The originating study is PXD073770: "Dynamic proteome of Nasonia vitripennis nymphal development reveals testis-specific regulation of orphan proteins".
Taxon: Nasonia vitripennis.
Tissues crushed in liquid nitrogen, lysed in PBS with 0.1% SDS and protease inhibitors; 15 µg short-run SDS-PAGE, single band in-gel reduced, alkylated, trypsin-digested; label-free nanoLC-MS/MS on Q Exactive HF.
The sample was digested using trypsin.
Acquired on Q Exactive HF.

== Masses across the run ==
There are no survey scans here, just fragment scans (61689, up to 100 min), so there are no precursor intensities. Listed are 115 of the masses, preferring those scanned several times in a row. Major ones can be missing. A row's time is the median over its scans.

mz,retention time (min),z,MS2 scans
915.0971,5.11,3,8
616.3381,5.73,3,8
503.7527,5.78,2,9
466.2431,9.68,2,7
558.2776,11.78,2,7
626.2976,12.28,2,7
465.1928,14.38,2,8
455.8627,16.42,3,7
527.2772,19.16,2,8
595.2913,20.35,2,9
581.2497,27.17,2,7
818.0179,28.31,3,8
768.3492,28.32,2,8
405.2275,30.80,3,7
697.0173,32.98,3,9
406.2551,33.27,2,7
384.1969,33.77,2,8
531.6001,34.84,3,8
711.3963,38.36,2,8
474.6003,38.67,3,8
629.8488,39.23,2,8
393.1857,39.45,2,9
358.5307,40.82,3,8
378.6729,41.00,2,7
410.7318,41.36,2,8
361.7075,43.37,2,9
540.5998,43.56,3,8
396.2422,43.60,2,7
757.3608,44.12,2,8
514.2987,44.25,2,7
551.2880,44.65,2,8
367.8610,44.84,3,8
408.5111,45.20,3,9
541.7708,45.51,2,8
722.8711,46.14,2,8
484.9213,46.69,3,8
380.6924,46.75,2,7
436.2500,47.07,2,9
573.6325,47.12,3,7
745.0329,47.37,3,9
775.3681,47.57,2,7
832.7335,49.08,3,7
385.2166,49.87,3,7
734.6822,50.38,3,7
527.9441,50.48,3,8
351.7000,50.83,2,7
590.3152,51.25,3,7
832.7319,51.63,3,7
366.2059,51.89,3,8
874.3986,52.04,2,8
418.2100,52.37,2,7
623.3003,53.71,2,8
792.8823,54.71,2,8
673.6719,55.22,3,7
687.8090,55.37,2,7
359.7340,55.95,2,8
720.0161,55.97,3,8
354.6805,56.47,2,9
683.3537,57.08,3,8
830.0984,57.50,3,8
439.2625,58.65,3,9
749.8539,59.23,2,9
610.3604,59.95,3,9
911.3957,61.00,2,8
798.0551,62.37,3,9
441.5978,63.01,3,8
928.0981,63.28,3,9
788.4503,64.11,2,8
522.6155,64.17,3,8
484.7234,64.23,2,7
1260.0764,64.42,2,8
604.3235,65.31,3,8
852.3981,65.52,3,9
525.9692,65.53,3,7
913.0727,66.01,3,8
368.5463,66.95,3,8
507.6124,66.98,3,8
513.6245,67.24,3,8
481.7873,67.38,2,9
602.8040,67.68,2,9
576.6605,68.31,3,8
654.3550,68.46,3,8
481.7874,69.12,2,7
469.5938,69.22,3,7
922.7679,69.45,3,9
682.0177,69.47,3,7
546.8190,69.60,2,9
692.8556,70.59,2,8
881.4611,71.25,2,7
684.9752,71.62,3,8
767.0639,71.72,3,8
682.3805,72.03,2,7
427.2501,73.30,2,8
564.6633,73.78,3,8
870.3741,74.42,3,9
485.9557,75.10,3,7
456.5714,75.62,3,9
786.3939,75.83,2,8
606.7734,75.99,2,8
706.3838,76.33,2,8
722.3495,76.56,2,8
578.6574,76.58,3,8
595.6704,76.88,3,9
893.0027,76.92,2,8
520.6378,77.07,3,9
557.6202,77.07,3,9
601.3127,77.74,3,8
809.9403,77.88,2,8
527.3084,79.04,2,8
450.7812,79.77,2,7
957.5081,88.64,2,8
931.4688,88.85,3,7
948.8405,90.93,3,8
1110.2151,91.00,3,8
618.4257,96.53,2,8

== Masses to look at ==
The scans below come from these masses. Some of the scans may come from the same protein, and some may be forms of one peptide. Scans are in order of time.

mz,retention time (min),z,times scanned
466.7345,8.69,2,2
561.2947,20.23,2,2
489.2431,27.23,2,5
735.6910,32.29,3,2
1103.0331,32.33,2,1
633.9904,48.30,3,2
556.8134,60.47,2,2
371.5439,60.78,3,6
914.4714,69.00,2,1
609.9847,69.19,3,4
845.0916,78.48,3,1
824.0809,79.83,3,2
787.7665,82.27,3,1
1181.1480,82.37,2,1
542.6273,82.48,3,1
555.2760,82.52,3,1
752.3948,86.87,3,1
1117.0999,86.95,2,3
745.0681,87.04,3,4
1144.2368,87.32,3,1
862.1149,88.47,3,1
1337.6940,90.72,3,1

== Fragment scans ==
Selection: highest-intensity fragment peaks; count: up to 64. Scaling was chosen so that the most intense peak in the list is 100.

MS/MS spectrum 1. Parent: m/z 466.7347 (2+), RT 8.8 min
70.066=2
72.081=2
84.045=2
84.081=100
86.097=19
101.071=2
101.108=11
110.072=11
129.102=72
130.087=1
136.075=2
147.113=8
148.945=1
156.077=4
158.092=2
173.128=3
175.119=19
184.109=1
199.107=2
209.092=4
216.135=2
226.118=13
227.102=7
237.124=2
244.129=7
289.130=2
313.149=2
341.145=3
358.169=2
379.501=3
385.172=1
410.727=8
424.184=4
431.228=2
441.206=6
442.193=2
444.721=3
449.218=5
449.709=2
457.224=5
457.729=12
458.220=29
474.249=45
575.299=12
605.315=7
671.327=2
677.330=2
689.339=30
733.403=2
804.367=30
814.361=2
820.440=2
Top candidate: KDNTPAMR [99%]
From: Protein disulfide-isomerase (100121753, A0A7M7G6G1)
Ion assignments:
ion	m/z
imm(P)	70.066
imm(K-17)	84.081
a1	101.108
y1-17	158.092
y1	175.119
internal-TP	199.107
a2	216.135
b2-18	226.118
b2-17	227.102
b2	244.129
y2-17	289.130
internal-NTP	313.149
b3-17	341.145
b3	358.169
b4-18	441.206
b4-17	442.193
y4-17	457.224
parent-18^2+	457.729
parent-17^2+	458.220
y4	474.249
y5	575.299
y6-18	671.327
y6	689.339
y7	804.367

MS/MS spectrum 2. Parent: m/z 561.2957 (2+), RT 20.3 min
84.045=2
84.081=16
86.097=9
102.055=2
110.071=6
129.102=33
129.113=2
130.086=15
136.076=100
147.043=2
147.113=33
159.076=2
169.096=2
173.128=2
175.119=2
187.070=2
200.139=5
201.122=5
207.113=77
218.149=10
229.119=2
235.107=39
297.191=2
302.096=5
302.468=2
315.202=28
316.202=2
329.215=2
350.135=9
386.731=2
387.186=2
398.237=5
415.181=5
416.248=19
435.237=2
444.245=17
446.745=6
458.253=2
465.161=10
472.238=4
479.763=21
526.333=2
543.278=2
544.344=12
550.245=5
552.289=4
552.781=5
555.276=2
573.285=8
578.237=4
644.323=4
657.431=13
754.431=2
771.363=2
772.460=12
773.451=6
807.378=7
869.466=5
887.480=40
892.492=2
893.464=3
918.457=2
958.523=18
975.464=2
Top candidate: YADDLKTPAK [99%]
From: Protein disulfide-isomerase (100121753, A0A7M7G6G1)
Ion assignments:
ion	m/z
imm(K-17)	84.081
imm(L/I)	86.097
y1-18	129.102
y1-17	130.086
imm(Y)	136.076
y1	147.113
internal-AD-28	159.076
internal-PA	169.096
internal-AD	187.070
y2-18	200.139
y2-17	201.122
a2	207.113
y2	218.149
internal-DL	229.119
b2	235.107
y3-18	297.191
internal-ADD	302.096
y3	315.202
y6^2+	329.215
b3	350.135
y7^2+	386.731
y4-18	398.237
internal-ADDL	415.181
y4	416.248
y8-18^2+	435.237
y8^2+	444.245
b4	465.161
internal-DDLK	472.238
y9^2+	479.763
y5-18	526.333
y5	544.344
parent-18^2+	552.289
parent-17^2+	552.781
y6	657.431
y7	772.460
b7	807.378
y8-18	869.466
y8	887.480
y9	958.523

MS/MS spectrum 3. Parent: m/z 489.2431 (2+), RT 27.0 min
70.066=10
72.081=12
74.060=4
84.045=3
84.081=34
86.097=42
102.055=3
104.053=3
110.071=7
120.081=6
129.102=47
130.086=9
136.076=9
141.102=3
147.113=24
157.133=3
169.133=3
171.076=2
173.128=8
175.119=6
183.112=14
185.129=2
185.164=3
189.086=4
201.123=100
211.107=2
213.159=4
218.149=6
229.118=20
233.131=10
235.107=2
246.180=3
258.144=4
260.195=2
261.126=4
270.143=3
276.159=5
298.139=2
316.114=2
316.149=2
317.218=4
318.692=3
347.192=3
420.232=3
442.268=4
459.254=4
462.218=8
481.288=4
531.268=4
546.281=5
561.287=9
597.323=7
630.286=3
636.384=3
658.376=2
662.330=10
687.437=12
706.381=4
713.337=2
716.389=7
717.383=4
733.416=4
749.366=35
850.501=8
Top candidate: DLSTVDEAK [99%]
From: Protein disulfide-isomerase (100121753, A0A7M7G6G1)
Ion assignments:
ion	m/z
imm(V)	72.081
imm(T)	74.060
imm(E-18)	84.045
imm(K-17)	84.081
imm(L/I)	86.097
imm(E)	102.055
y1-18	129.102
y1-17	130.086
y1	147.113
internal-ST-18	171.076
internal-ST	189.086
a2	201.123
b2-18	211.107
y2	218.149
b2	229.118
b3-18	298.139
internal-DEA	316.114
b3	316.149
y3	347.192
y4	462.218
y5	561.287
y6	662.330
y7	749.366

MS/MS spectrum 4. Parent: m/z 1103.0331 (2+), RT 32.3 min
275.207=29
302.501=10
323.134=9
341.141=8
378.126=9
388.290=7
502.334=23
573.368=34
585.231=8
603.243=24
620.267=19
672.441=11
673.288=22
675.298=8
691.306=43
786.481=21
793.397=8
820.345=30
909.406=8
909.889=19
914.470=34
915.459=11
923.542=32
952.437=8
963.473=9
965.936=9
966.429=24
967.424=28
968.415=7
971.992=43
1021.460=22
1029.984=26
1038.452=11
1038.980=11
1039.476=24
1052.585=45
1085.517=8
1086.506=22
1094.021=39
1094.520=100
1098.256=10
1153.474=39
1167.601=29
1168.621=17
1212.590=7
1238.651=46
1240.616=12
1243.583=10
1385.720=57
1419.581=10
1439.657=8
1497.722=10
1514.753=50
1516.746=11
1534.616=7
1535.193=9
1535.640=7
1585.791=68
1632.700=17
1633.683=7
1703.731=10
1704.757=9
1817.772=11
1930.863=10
Top candidate: FDDNKAEFADEHNVANLKK [99%]
From: Protein disulfide-isomerase (100121753, A0A7M7G6G1)
Ion assignments:
ion	m/z
y2	275.207
b3	378.126
y3	388.290
y4	502.334
y5	573.368
b5-17	603.243
b5	620.267
y6	672.441
b6-18	673.288
b6	691.306
y7	786.481
y14^2+	793.397
b7	820.345
b16^2+	909.406
y16^2+	914.470
y8	923.542
y17-17^2+	963.473
b17^2+	965.936
b8	967.424
y17^2+	971.992
b18-17^2+	1021.460
b18^2+	1029.984
b9	1038.452
y9	1052.585
parent-18^2+	1094.021
parent-17^2+	1094.520
b10	1153.474
y10	1167.601
y11	1238.651
y12	1385.720
b12	1419.581
y13-17	1497.722
y13	1514.753
y14	1585.791
b14	1632.700
b15	1703.731
b16	1817.772
b17	1930.863

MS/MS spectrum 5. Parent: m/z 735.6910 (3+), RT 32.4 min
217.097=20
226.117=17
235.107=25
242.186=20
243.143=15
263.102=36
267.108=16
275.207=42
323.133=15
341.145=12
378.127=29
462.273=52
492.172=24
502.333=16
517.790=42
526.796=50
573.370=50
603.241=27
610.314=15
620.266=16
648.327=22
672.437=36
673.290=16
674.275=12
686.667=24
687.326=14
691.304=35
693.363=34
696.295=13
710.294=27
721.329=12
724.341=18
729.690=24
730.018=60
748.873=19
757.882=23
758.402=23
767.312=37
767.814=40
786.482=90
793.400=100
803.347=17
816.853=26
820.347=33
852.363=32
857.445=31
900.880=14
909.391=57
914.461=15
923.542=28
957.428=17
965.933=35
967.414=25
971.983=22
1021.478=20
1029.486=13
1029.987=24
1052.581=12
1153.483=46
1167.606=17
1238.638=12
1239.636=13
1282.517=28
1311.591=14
The same neutral mass as scan 4, in a different charge state and at about the same time. The peaks in common include scan 4's y7, y8, y9, y10, y11, y14^2+, y16^2+ and y17^2+.
Top candidate: FDDNKAEFADEHNVANLKK [99%]
From: Protein disulfide-isomerase (100121753, A0A7M7G6G1)
Ion assignments:
ion	m/z
a2	235.107
internal-LK	242.186
internal-NK	243.143
b2	263.102
internal-EH	267.108
y2	275.207
b3	378.127
y8^2+	462.273
b4	492.172
y4	502.333
y9-18^2+	517.790
y9^2+	526.796
y5	573.370
b5-17	603.241
b5	620.266
y17^3+	648.327
y6	672.437
b6-18	673.290
b6-17	674.275
y18^3+	686.667
b6	691.304
y12^2+	693.363
b12^2+	710.294
parent-18^3+	729.690
parent-17^3+	730.018
y13-18^2+	748.873
y13^2+	757.882
b13^2+	767.312
b13^2+ 13C	767.814
y7	786.482
y14^2+	793.400
b14^2+	816.853
b7	820.347
b15^2+	852.363
y15^2+	857.445
b16-17^2+	900.880
b16^2+	909.391
y16^2+	914.461
y8	923.542
b17-17^2+	957.428
b17^2+	965.933
b8	967.414
y17^2+	971.983
y18^2+	1029.486
b18^2+	1029.987
y9	1052.581
b10	1153.483
y10	1167.606
y11	1238.638
y11 13C	1239.636
b11	1282.517

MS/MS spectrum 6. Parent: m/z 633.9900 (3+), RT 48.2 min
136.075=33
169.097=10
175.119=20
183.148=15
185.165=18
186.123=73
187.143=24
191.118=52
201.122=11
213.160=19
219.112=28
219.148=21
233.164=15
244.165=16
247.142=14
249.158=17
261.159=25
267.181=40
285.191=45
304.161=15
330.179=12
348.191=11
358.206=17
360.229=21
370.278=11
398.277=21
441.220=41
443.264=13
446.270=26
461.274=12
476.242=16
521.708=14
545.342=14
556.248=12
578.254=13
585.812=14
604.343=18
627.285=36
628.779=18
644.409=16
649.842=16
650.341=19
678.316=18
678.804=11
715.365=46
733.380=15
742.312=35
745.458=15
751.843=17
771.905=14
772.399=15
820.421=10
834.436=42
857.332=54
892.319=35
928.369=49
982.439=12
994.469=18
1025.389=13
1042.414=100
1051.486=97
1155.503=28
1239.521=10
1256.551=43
Top candidate: GKVLFVTINADDADHER [99%]
From: Protein disulfide-isomerase (100121753, A0A7M7G6G1)
Ion assignments:
ion	m/z
b2-17	169.097
y1	175.119
internal-VL-28	185.165
b2	186.123
internal-VT	201.122
internal-VL	213.160
internal-FV-28	219.148
internal-LF-28	233.164
internal-FV	247.142
internal-LF	261.159
b3-18	267.181
b3	285.191
y2	304.161
internal-FVT-18	330.179
internal-FVT	348.191
internal-VLF	360.229
a4	370.278
b4	398.277
y3	441.220
internal-LFVT	461.274
y9^2+	521.708
b5	545.342
y4	556.248
y10^2+	578.254
y5	627.285
y11^2+	628.779
b6	644.409
y12^2+	678.316
y6	742.312
b7	745.458
y13^2+	751.843
y7	857.332
y8	928.369
y9-17	1025.389
y9	1042.414
y10	1155.503
y11-17	1239.521
y11	1256.551

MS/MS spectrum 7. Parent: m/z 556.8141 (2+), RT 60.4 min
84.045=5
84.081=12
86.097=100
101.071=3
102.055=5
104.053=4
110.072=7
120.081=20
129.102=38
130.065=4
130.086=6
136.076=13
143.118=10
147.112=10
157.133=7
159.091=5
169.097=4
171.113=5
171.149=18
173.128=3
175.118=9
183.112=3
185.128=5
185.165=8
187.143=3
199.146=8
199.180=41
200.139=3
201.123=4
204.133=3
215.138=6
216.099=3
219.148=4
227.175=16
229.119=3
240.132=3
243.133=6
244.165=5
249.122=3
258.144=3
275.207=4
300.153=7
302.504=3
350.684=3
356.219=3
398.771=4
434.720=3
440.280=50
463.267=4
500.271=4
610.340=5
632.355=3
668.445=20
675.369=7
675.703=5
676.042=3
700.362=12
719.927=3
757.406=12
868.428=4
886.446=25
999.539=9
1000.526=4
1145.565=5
Top candidate: ILEFFGMKK [99%]
From: Protein disulfide-isomerase (100121753, A0A7M7G6G1)
Ion assignments:
ion	m/z
imm(E-18)	84.045
imm(K-17)	84.081
imm(L/I)	86.097
imm(E)	102.055
imm(M)	104.053
imm(F)	120.081
y1-18	129.102
y1-17	130.086
y1	147.112
a2	199.180
internal-LE-28	215.138
b2	227.175
internal-LE	243.133
y2	275.207
b3	356.219
y7-18^2+	434.720
y4	463.267
y8^2+	500.271
y5	610.340
y6	757.406
y7-18	868.428
y7	886.446
y8	999.539

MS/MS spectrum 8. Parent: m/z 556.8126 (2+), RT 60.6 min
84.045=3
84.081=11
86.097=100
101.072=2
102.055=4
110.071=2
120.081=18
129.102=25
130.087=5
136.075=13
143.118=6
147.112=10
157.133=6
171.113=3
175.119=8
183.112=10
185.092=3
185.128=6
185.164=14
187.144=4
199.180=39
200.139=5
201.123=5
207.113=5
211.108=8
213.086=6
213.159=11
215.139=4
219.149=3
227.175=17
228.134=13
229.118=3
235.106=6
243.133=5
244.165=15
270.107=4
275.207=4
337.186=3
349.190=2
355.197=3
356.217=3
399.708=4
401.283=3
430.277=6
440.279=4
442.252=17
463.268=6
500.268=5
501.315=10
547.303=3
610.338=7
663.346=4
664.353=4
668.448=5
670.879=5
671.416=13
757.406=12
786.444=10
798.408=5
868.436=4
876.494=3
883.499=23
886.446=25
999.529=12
The same precursor as scan 7 and at about the same time. Shared peaks include scan 7's y1, y2, y4, y5, y6, y7, y8 and y8^2+.
Top candidate: ILEFFGMKK [99%]
From: Protein disulfide-isomerase (100121753, A0A7M7G6G1)
Ion assignments:
ion	m/z
imm(E-18)	84.045
imm(K-17)	84.081
imm(L/I)	86.097
imm(E)	102.055
imm(F)	120.081
y1-18	129.102
y1-17	130.087
y1	147.112
a2	199.180
internal-LE-28	215.139
b2	227.175
internal-LE	243.133
y2	275.207
b3	356.217
y4	463.268
y8^2+	500.268
y5	610.338
y6	757.406
y7-18	868.436
y7	886.446
y8	999.529

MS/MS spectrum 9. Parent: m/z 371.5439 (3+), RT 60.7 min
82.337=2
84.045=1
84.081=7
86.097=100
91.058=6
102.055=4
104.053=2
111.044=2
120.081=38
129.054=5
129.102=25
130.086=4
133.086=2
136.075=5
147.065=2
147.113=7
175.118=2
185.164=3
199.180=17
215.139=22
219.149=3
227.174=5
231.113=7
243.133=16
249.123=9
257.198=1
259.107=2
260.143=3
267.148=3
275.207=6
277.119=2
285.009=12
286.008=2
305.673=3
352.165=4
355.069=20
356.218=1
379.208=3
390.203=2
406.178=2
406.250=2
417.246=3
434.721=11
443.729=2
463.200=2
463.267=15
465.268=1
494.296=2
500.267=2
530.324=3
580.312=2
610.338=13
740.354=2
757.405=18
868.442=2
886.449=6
Same neutral mass as scan 8, in a different charge state and at about the same time. The peaks in common include that scan's b3, y1, y2, y4, y5, y6, y7 and y8^2+.
Top candidate: ILEFFGMKK [99%]
From: Protein disulfide-isomerase (100121753, A0A7M7G6G1)
Ion assignments:
ion	m/z
imm(E-18)	84.045
imm(K-17)	84.081
imm(L/I)	86.097
imm(E)	102.055
imm(M)	104.053
imm(F)	120.081
y1-18	129.102
y1-17	130.086
y1	147.113
a2	199.180
internal-LE-28	215.139
b2	227.174
internal-LE	243.133
internal-EF-28	249.123
y2-18	257.198
internal-EF-18	259.107
internal-MK	260.143
y2	275.207
internal-EF	277.119
y5^2+	305.673
internal-FFG	352.165
b3	356.218
y6^2+	379.208
internal-LEF	390.203
y3	406.250
y7-18^2+	434.721
y7^2+	443.729
y4	463.267
y8^2+	500.267
y5	610.338
y6	757.405
y7-18	868.442
y7	886.449

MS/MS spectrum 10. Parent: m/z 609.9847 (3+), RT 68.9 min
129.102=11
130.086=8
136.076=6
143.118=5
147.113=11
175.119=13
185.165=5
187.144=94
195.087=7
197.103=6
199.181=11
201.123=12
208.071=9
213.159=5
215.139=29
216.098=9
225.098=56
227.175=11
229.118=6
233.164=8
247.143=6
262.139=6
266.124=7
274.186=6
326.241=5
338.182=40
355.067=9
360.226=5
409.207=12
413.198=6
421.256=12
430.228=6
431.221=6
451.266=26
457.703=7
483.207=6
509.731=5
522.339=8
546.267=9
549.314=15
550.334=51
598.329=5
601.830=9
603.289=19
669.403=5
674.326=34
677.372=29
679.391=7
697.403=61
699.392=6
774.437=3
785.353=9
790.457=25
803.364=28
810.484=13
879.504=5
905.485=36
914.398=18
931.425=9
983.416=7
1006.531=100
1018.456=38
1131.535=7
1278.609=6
Top candidate: SHLLVFLSQEAGHFDK [99%]
From: Protein disulfide-isomerase (100121753, A0A7M7G6G1)
Ion assignments:
ion	m/z
y1-18	129.102
y1-17	130.086
y1	147.113
internal-LV-28	185.165
internal-GH	195.087
a2	197.103
internal-LL-28	199.181
internal-LS	201.123
internal-LV	213.159
internal-SQ	216.098
b2	225.098
internal-LL	227.175
internal-VF	247.143
y2	262.139
internal-AGH	266.124
internal-LLV	326.241
b3	338.182
internal-LVF	360.226
y3	409.207
b4	451.266
y8-17^2+	457.703
y9^2+	509.731
a5	522.339
y4	546.267
b5	550.334
y5	603.289
a6	669.403
y6	674.326
b6-18	679.391
b6	697.403
y7-18	785.353
y7	803.364
b7	810.484
b8-18	879.504
y8-17	914.398
y8	931.425
y9	1018.456
y10	1131.535
y11	1278.609
Looks chimeric with: TLTDLQQFVR (2+, m/z 610.84): y1 175.119, b2 215.139, y2 274.186, y3 421.256, y4 549.314, y5 677.372, y6 790.457, y7 905.485, y8 1006.531

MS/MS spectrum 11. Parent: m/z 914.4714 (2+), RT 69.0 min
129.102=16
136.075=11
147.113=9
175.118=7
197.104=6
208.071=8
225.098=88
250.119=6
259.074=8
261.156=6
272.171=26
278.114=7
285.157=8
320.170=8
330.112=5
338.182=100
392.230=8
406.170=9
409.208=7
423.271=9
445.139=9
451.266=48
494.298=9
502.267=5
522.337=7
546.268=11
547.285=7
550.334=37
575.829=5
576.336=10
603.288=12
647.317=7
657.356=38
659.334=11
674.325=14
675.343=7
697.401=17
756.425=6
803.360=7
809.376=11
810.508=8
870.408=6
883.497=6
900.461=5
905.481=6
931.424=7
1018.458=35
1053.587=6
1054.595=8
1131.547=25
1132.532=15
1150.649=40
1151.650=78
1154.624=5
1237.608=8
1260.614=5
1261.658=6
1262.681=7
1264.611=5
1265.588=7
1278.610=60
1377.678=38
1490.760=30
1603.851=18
Same neutral mass as scan 10, at another charge and at about the same time. Shared peaks include scan 10's y4, y5, y6, y7, y8, y9, y10 and y11.
Top candidate: SHLLVFLSQEAGHFDK [99%]
From: Protein disulfide-isomerase (100121753, A0A7M7G6G1)
Ion assignments:
ion	m/z
y1-18	129.102
y1	147.113
a2	197.104
b2	225.098
b3-18	320.170
b3	338.182
y3	409.208
a4	423.271
b4	451.266
a5	522.337
y4	546.268
b5	550.334
y5	603.288
y6	674.325
b6	697.401
y7	803.360
y8	931.424
y9	1018.458
y10	1131.547
b10	1154.624
y11	1278.610
y12	1377.678
y13	1490.760
y14	1603.851

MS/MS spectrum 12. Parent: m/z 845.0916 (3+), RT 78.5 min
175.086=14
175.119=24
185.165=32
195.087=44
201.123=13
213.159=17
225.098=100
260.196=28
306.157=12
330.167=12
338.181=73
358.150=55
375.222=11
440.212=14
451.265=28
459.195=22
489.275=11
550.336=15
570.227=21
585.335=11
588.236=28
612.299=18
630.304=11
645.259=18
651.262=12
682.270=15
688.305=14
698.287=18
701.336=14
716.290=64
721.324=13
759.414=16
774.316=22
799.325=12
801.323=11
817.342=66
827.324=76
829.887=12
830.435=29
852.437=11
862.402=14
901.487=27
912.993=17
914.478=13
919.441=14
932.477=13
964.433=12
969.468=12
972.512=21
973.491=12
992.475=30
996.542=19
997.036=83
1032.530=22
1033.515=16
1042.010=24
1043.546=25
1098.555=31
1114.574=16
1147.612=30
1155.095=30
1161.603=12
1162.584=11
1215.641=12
Against scan 10, this peptide measures about 705.32 Da heavier. Recurring here: scan 10's b2, b3, b4 and b5. Shifted by that mass, divided by the ion's charge: scan 10's y1 to 852.437 (y7 here), y9^2+ to 862.402 (y15^2+ here).
Top candidate: SHLLVFLSQEAGHFDKYADDLK [90%]
From: Protein disulfide-isomerase (100121753, A0A7M7G6G1)
Ion assignments:
ion	m/z
b2	225.098
y2	260.196
b3	338.181
y3	375.222
b4	451.265
b5	550.336
y7	852.437
y15^2+	862.402
y17^2+	992.475
y18^2+	1042.010
y19^2+	1098.555
y20^2+	1155.095

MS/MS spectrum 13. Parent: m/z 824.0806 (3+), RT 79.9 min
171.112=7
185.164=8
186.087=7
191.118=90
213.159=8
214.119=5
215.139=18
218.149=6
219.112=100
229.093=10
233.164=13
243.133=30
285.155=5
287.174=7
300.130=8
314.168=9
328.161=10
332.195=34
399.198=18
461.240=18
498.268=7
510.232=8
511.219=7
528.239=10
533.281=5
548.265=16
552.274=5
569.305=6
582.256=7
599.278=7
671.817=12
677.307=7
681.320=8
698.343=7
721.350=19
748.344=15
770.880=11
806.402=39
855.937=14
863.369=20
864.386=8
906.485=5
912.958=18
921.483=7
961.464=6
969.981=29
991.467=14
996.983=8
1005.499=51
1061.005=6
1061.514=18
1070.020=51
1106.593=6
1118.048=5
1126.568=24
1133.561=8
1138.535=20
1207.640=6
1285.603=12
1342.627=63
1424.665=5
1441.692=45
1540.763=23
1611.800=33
Top candidate: AFIEANNVAVVGFFKDAESENAK [99%]
From: Protein disulfide-isomerase (100121753, A0A7M7G6G1)
Ion assignments:
ion	m/z
internal-VA	171.112
internal-AN	186.087
a2	191.118
internal-NV	214.119
internal-IE-28	215.139
y2	218.149
b2	219.112
internal-NN	229.093
internal-IE	243.133
internal-NVA	285.155
internal-ANN	300.130
internal-IEA	314.168
internal-NNV	328.161
b3	332.195
internal-ANNV	399.198
b4	461.240
y5	548.265
y12^2+	671.817
y6	677.307
y13^2+	721.350
y7	748.344
y14^2+	770.880
y15^2+	806.402
y16^2+	855.937
y8	863.369
y17^2+	912.958
y18-17^2+	961.464
y18^2+	969.981
y9	991.467
b19-17^2+	996.983
b19^2+	1005.499
b20-17^2+	1061.514
b20^2+	1070.020
y21^2+	1126.568
y10	1138.535
y11	1285.603
y12	1342.627
y13-17	1424.665
y13	1441.692
y14	1540.763
y15	1611.800

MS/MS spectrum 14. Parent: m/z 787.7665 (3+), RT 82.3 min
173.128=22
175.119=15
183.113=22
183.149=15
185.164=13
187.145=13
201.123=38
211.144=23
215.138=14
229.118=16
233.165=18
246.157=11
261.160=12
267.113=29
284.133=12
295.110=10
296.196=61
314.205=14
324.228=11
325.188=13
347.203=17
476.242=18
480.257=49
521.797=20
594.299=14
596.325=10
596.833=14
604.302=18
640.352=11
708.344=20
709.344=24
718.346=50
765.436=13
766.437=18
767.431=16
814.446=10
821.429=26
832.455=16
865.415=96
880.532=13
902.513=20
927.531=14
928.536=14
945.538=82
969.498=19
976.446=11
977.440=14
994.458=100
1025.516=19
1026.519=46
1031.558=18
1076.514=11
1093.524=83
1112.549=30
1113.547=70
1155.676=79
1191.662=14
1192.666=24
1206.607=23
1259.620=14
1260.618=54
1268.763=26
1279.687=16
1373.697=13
Top candidate: KFIQVESLPLIVEFNQETAR [99%]
From: Protein disulfide-isomerase (100121753, A0A7M7G6G1)
Ion assignments:
ion	m/z
internal-SL-28	173.128
y1	175.119
internal-SL-18	183.113
internal-LP-28	183.149
internal-SL	201.123
internal-LP	211.144
internal-VE	229.118
internal-FI-28	233.165
y2	246.157
internal-FI	261.160
internal-LPL	324.228
y3	347.203
y4	476.242
b9^2+	521.797
y5	604.302
y6	718.346
b7-18	814.446
b7	832.455
y7	865.415
b8-18	927.531
b8-18 13C	928.536
b8	945.538
y8-18	976.446
y8-18 13C	977.440
y8	994.458
y9	1093.524
b10	1155.676
y10	1206.607
b11	1268.763

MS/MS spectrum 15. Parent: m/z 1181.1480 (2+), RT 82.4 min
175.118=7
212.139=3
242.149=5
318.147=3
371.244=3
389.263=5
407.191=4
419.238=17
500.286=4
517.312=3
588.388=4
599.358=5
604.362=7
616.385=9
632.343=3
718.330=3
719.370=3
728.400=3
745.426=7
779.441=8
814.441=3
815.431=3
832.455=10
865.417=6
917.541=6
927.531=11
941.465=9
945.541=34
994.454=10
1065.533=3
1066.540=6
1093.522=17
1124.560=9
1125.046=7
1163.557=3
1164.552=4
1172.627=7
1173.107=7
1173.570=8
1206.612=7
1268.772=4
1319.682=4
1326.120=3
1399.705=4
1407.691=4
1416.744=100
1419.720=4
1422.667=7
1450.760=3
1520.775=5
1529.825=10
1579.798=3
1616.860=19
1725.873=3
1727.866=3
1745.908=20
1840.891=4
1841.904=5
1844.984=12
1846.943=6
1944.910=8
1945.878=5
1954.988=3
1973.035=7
Same neutral mass as scan 14, at another charge and at about the same time. Recurring here: scan 14's b7, b8, b11, y1, y7, y8, y9 and y10.
Top candidate: KFIQVESLPLIVEFNQETAR [99%]
From: Protein disulfide-isomerase (100121753, A0A7M7G6G1)
Ion assignments:
ion	m/z
y1	175.118
internal-IQ	242.149
b3-18	371.244
b4-17	500.286
b4	517.312
a5	588.388
b5-17	599.358
b5	616.385
b6-17	728.400
b6	745.426
b7-18	814.441
b7-17	815.431
b7	832.455
y7	865.417
a8	917.541
b8-18	927.531
b8	945.541
y8	994.454
y9	1093.522
parent-17^2+	1172.627
y10	1206.612
b11	1268.772
y11	1319.682
y12-17	1399.705
y12	1416.744
y13	1529.825
y14	1616.860
y15	1745.908
y16	1844.984
y17	1973.035

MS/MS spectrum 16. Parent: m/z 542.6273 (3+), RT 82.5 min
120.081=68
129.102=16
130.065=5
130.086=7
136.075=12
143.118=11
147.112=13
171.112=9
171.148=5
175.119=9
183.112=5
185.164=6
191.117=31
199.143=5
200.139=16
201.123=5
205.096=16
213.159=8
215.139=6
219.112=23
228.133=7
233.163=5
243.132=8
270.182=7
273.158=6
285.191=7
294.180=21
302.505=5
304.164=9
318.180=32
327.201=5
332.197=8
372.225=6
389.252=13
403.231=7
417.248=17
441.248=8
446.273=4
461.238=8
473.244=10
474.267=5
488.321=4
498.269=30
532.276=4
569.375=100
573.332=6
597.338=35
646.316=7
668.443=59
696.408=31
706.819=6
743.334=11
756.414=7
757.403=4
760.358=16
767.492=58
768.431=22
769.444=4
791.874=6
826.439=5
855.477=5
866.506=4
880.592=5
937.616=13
Relative to scan 13, this peptide measures about 844.36 Da lighter. The peaks in common include that scan's b2, b3 and b4. Moved by the same mass: that scan's y9 to 147.112 (y1 here), y10 to 294.180 (y2 here), y11 to 441.248 (y3 here), y12 to 498.269 (y4 here), y13 to 597.338 (y5 here).
Top candidate: AFIEANNVAVVGFFK [99%]
From: Protein disulfide-isomerase (100121753, A0A7M7G6G1)
Ion assignments:
ion	m/z
imm(F)	120.081
y1-18	129.102
y1-17	130.086
y1	147.112
a2	191.117
b2	219.112
internal-VAV	270.182
y2	294.180
internal-VGF	304.164
internal-AVVG	327.201
b3	332.197
internal-VVGF	403.231
y3	441.248
b4	461.238
y4	498.269
b5	532.276
y5	597.338
b6	646.316
y6	696.408
b7-17	743.334
b7	760.358
y8	866.506

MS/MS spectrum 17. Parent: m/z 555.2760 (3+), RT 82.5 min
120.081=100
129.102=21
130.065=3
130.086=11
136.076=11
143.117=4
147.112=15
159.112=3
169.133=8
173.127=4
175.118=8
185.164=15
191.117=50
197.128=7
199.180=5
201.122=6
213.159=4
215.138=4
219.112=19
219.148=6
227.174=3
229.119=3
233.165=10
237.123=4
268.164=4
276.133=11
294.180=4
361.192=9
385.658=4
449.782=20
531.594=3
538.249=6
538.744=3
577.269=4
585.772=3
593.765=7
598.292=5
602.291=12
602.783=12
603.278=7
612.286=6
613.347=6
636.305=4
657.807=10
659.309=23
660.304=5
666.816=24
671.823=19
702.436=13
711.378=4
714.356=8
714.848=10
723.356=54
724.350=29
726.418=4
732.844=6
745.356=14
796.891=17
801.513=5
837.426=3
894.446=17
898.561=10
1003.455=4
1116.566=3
Top candidate: unidentified

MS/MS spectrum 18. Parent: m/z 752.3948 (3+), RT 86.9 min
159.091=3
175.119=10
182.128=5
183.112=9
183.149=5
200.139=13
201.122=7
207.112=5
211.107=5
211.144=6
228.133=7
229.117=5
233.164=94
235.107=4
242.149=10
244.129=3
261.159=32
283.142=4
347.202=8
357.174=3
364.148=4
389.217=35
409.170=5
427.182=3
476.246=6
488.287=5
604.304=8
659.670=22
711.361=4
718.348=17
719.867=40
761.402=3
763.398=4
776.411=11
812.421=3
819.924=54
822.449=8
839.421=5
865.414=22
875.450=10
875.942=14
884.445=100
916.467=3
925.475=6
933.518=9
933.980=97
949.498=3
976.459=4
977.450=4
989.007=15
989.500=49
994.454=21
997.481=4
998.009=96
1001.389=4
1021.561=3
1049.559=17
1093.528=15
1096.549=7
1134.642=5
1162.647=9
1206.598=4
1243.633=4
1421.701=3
Top candidate: unassigned

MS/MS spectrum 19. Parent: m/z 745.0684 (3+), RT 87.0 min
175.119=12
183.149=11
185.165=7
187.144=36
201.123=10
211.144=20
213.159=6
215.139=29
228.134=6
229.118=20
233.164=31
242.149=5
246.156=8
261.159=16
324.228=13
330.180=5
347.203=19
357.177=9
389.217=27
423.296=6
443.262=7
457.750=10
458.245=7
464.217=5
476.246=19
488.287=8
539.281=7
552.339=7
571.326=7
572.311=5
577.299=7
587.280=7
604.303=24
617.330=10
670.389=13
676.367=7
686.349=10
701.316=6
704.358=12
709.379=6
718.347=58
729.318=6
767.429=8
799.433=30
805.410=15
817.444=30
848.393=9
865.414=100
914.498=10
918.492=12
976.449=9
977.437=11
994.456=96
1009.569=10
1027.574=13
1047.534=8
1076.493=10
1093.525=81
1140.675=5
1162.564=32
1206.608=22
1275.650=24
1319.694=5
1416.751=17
Against scan 14, the neutral mass is about 128.09 Da lighter. The peaks in common include that scan's y3, y4, y5, y6, y7, y8, y9 and y10. Moved by the same mass: scan 14's b7 to 704.358 (b6 here), b8 to 817.444 (b7 here), b10 to 1027.574 (b9 here).
Top candidate: FIQVESLPLIVEFNQETAR [99%]
From: Protein disulfide-isomerase (100121753, A0A7M7G6G1)
Ion assignments:
ion	m/z
y1	175.119
internal-LP-28	183.149
internal-IV-28	185.165
internal-SL	201.123
internal-LP	211.144
internal-IV	213.159
internal-QV	228.134
internal-VE	229.118
a2	233.164
internal-IQ	242.149
y2	246.156
b2	261.159
internal-LPL	324.228
y3-17	330.180
y3	347.203
internal-QVE	357.177
b3	389.217
internal-PLIV	423.296
y4	476.246
b4	488.287
internal-PLIVE	552.339
y5-17	587.280
y5	604.303
b5	617.330
a6	676.367
b6-18	686.349
y6-17	701.316
b6	704.358
y6	718.347
b7-18	799.433
b7	817.444
y7-17	848.393
y7	865.414
b8	914.498
y8-18	976.449
y8-17	977.437
y8	994.456
b9-18	1009.569
b9	1027.574
y9-17	1076.493
y9	1093.525
y10	1206.608
y11	1319.694
y12	1416.751

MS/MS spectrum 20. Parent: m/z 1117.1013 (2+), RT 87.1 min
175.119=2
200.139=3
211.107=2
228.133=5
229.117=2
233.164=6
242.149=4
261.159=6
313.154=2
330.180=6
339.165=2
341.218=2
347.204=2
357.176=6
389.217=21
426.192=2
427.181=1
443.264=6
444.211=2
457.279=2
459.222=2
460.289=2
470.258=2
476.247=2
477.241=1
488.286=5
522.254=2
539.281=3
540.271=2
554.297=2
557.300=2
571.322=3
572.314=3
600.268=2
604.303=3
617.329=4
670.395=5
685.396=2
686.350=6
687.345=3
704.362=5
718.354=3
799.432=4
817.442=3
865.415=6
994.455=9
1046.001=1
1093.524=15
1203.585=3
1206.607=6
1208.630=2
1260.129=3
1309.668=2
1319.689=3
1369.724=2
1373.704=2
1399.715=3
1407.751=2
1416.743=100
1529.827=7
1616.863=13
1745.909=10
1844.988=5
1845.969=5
Same neutral mass as scan 19, at another charge and at about the same time. The peaks in common include scan 19's y5, y6, y7, y8, y9, y10, y11 and y12.
Top candidate: FIQVESLPLIVEFNQETAR [99%]
From: Protein disulfide-isomerase (100121753, A0A7M7G6G1)
Ion assignments:
ion	m/z
y1	175.119
internal-QV-28	200.139
internal-VE-18	211.107
internal-QV	228.133
internal-VE	229.117
a2	233.164
internal-IQ	242.149
b2	261.159
y3-17	330.180
internal-QVE-18	339.165
internal-IQV	341.218
y3	347.204
internal-QVE	357.176
b3	389.217
internal-QVES	444.211
y4-17	459.222
a4	460.289
internal-IQVE	470.258
y4	476.247
b4	488.286
y5	604.303
b5	617.329
b6-18	686.350
b6	704.362
y6	718.354
b7-18	799.432
b7	817.442
y7	865.415
y8	994.455
y9	1093.524
y10	1206.607
y11	1319.689
y12-17	1399.715
y12	1416.743
y13	1529.827
y14	1616.863
y15	1745.909
y16	1844.988

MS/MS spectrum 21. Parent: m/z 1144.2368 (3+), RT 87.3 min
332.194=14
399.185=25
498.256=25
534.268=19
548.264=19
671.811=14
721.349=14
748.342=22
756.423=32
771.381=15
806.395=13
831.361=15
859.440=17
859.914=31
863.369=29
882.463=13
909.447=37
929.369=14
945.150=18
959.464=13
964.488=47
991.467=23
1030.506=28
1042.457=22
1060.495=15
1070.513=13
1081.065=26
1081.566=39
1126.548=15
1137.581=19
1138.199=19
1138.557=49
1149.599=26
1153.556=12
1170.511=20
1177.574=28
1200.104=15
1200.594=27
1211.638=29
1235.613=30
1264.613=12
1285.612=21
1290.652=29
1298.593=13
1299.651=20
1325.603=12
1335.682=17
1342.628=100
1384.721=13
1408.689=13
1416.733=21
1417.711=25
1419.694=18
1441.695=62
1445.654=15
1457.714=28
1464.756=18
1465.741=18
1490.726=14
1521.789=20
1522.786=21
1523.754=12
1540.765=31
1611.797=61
Top candidate: DLSTVDEAKAFIEANNVAVVGFFKDAESENAK isolated at M+2 [99%]
From: Protein disulfide-isomerase (100121753, A0A7M7G6G1)
Ion assignments:
ion	m/z
y3	332.194
b4-18	399.185
b5-18	498.256
y5	548.264
y12^2+	671.811
y13^2+	721.349
y7	748.342
y15^2+	806.395
b8	831.361
b16^2+	859.914
y8	863.369
b17^2+	909.447
b9	959.464
y9	991.467
b10	1030.506
y21^2+	1126.548
parent-18^3+	1137.581
y10	1138.557
b11	1177.574
y22^2+	1200.104
y23^2+	1235.613
y11	1285.612
b12	1290.652
y24^2+	1299.651
y12-17	1325.603
y12	1342.628
b13	1419.694
y13	1441.695
b14	1490.726
y14-17	1523.754
y14	1540.765
y15	1611.797

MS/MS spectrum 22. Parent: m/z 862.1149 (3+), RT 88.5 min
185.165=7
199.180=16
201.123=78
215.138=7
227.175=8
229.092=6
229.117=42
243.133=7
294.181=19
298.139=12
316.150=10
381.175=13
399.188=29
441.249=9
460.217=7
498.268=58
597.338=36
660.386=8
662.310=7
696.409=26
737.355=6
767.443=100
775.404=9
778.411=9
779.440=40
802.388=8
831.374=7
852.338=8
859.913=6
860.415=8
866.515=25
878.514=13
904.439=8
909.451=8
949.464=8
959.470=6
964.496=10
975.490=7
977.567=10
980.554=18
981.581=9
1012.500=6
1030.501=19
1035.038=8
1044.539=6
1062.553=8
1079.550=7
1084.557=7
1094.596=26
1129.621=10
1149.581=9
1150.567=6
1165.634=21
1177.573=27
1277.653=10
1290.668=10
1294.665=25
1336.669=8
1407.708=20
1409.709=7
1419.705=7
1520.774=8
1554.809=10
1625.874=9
Relative to scan 16, the neutral mass is about 958.46 Da heavier. The peaks in common include scan 16's y2, y3, y4, y5, y6 and y8. Moved by the same mass: scan 16's b2 to 1177.573 (b11 here), b3 to 1290.668 (b12 here), b4 to 1419.705 (b13 here).
Top candidate: DLSTVDEAKAFIEANNVAVVGFFK [99%]
From: Protein disulfide-isomerase (100121753, A0A7M7G6G1)
Ion assignments:
ion	m/z
a2	201.123
internal-IE-28	215.138
internal-NN	229.092
b2	229.117
internal-IE	243.133
y2	294.181
b3-18	298.139
b3	316.150
b4-18	399.188
y3	441.249
y4	498.268
y5	597.338
y6	696.409
b14-17^2+	737.355
y7	767.443
b8	831.374
b16^2+	859.913
b16^2+ 13C	860.415
y8	866.515
b17^2+	909.451
b9	959.470
y9	980.554
b10-18	1012.500
b10	1030.501
y19^2+	1035.038
y20^2+	1084.557
y10	1094.596
a11	1149.581
y11	1165.634
b11	1177.573
y12-17	1277.653
b12	1290.668
y12	1294.665
b13	1419.705
y14	1554.809
y15	1625.874

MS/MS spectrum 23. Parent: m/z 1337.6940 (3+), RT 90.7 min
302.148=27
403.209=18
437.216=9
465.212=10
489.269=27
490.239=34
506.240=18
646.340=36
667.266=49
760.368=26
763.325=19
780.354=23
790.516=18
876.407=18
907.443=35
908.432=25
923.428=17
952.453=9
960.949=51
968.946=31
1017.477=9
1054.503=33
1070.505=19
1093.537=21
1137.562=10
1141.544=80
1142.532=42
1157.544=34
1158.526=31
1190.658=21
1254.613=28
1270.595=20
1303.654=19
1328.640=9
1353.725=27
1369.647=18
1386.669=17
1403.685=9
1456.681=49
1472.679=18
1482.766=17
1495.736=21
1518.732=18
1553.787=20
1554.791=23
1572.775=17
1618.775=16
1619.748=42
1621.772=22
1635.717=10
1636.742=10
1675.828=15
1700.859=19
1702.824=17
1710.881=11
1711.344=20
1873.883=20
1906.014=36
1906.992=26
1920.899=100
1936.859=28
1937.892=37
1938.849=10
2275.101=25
Top candidate: VFLEVANSIDDTVFAISSN(+0.98)ADVFAEYGVEDGKVVLFK isolated at M+2 [85%]
From: Protein disulfide-isomerase (100121753, A0A7M7G6G1)
Ion assignments:
ion	m/z
b4	489.269
y7	790.516
y11	1190.658
y24^2+	1303.654
y12	1353.725
b13-17	1386.669
b13	1403.685
y13	1482.766
y28^2+	1518.732
y14	1553.787
y14 13C	1554.791
y30^2+	1618.775
b15	1621.772
y31^2+	1675.828
y15	1700.859
b32^2+	1702.824
y32^2+	1711.344
y21	2275.101

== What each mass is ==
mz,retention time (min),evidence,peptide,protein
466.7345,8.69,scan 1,KDNTPAMR,Protein disulfide-isomerase (A0A7M7G6G1)
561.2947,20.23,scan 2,YADDLKTPAK,Protein disulfide-isomerase (A0A7M7G6G1)
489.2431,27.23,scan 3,DLSTVDEAK,Protein disulfide-isomerase (A0A7M7G6G1)
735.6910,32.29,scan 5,FDDNKAEFADEHNVANLKK,Protein disulfide-isomerase (A0A7M7G6G1)
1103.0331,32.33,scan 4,FDDNKAEFADEHNVANLKK,Protein disulfide-isomerase (A0A7M7G6G1)
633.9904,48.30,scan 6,GKVLFVTINADDADHER,Protein disulfide-isomerase (A0A7M7G6G1)
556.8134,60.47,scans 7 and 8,ILEFFGMKK,Protein disulfide-isomerase (A0A7M7G6G1)
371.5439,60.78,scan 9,ILEFFGMKK,Protein disulfide-isomerase (A0A7M7G6G1)
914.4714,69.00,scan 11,SHLLVFLSQEAGHFDK,Protein disulfide-isomerase (A0A7M7G6G1)
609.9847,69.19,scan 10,SHLLVFLSQEAGHFDK,Protein disulfide-isomerase (A0A7M7G6G1)
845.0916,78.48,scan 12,SHLLVFLSQEAGHFDKYADDLK,Protein disulfide-isomerase (A0A7M7G6G1)
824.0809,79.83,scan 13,AFIEANNVAVVGFFKDAESENAK,Protein disulfide-isomerase (A0A7M7G6G1)
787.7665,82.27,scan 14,KFIQVESLPLIVEFNQETAR,Protein disulfide-isomerase (A0A7M7G6G1)
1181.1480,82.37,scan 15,KFIQVESLPLIVEFNQETAR,Protein disulfide-isomerase (A0A7M7G6G1)
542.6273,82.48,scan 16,AFIEANNVAVVGFFK,Protein disulfide-isomerase (A0A7M7G6G1)
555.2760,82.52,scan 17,unlabelled,-
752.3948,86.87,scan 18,unlabelled,-
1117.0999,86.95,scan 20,FIQVESLPLIVEFNQETAR,Protein disulfide-isomerase (A0A7M7G6G1)
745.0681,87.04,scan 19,FIQVESLPLIVEFNQETAR,Protein disulfide-isomerase (A0A7M7G6G1)
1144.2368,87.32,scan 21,DLSTVDEAKAFIEANNVAVVGFFKDAESENAK isolated at M+2,Protein disulfide-isomerase (A0A7M7G6G1)
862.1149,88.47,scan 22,DLSTVDEAKAFIEANNVAVVGFFK,Protein disulfide-isomerase (A0A7M7G6G1)
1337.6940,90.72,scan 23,VFLEVANSIDDTVFAISSN(+0.98)ADVFAEYGVEDGKVVLFK isolated at M+2,Protein disulfide-isomerase (A0A7M7G6G1)

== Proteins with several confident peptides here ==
- Scans 1, 2, 3, 4, 5, 6, 7, 8, 9, 10, 11, 12, 13, 14, 15, 16, 19, 20, 21, 22 and 23: 15 peptides of Protein disulfide-isomerase (100121753, A0A7M7G6G1). These scans cover residues 138-206, 208-245, 254-279 and 283-315 of its 496 residues.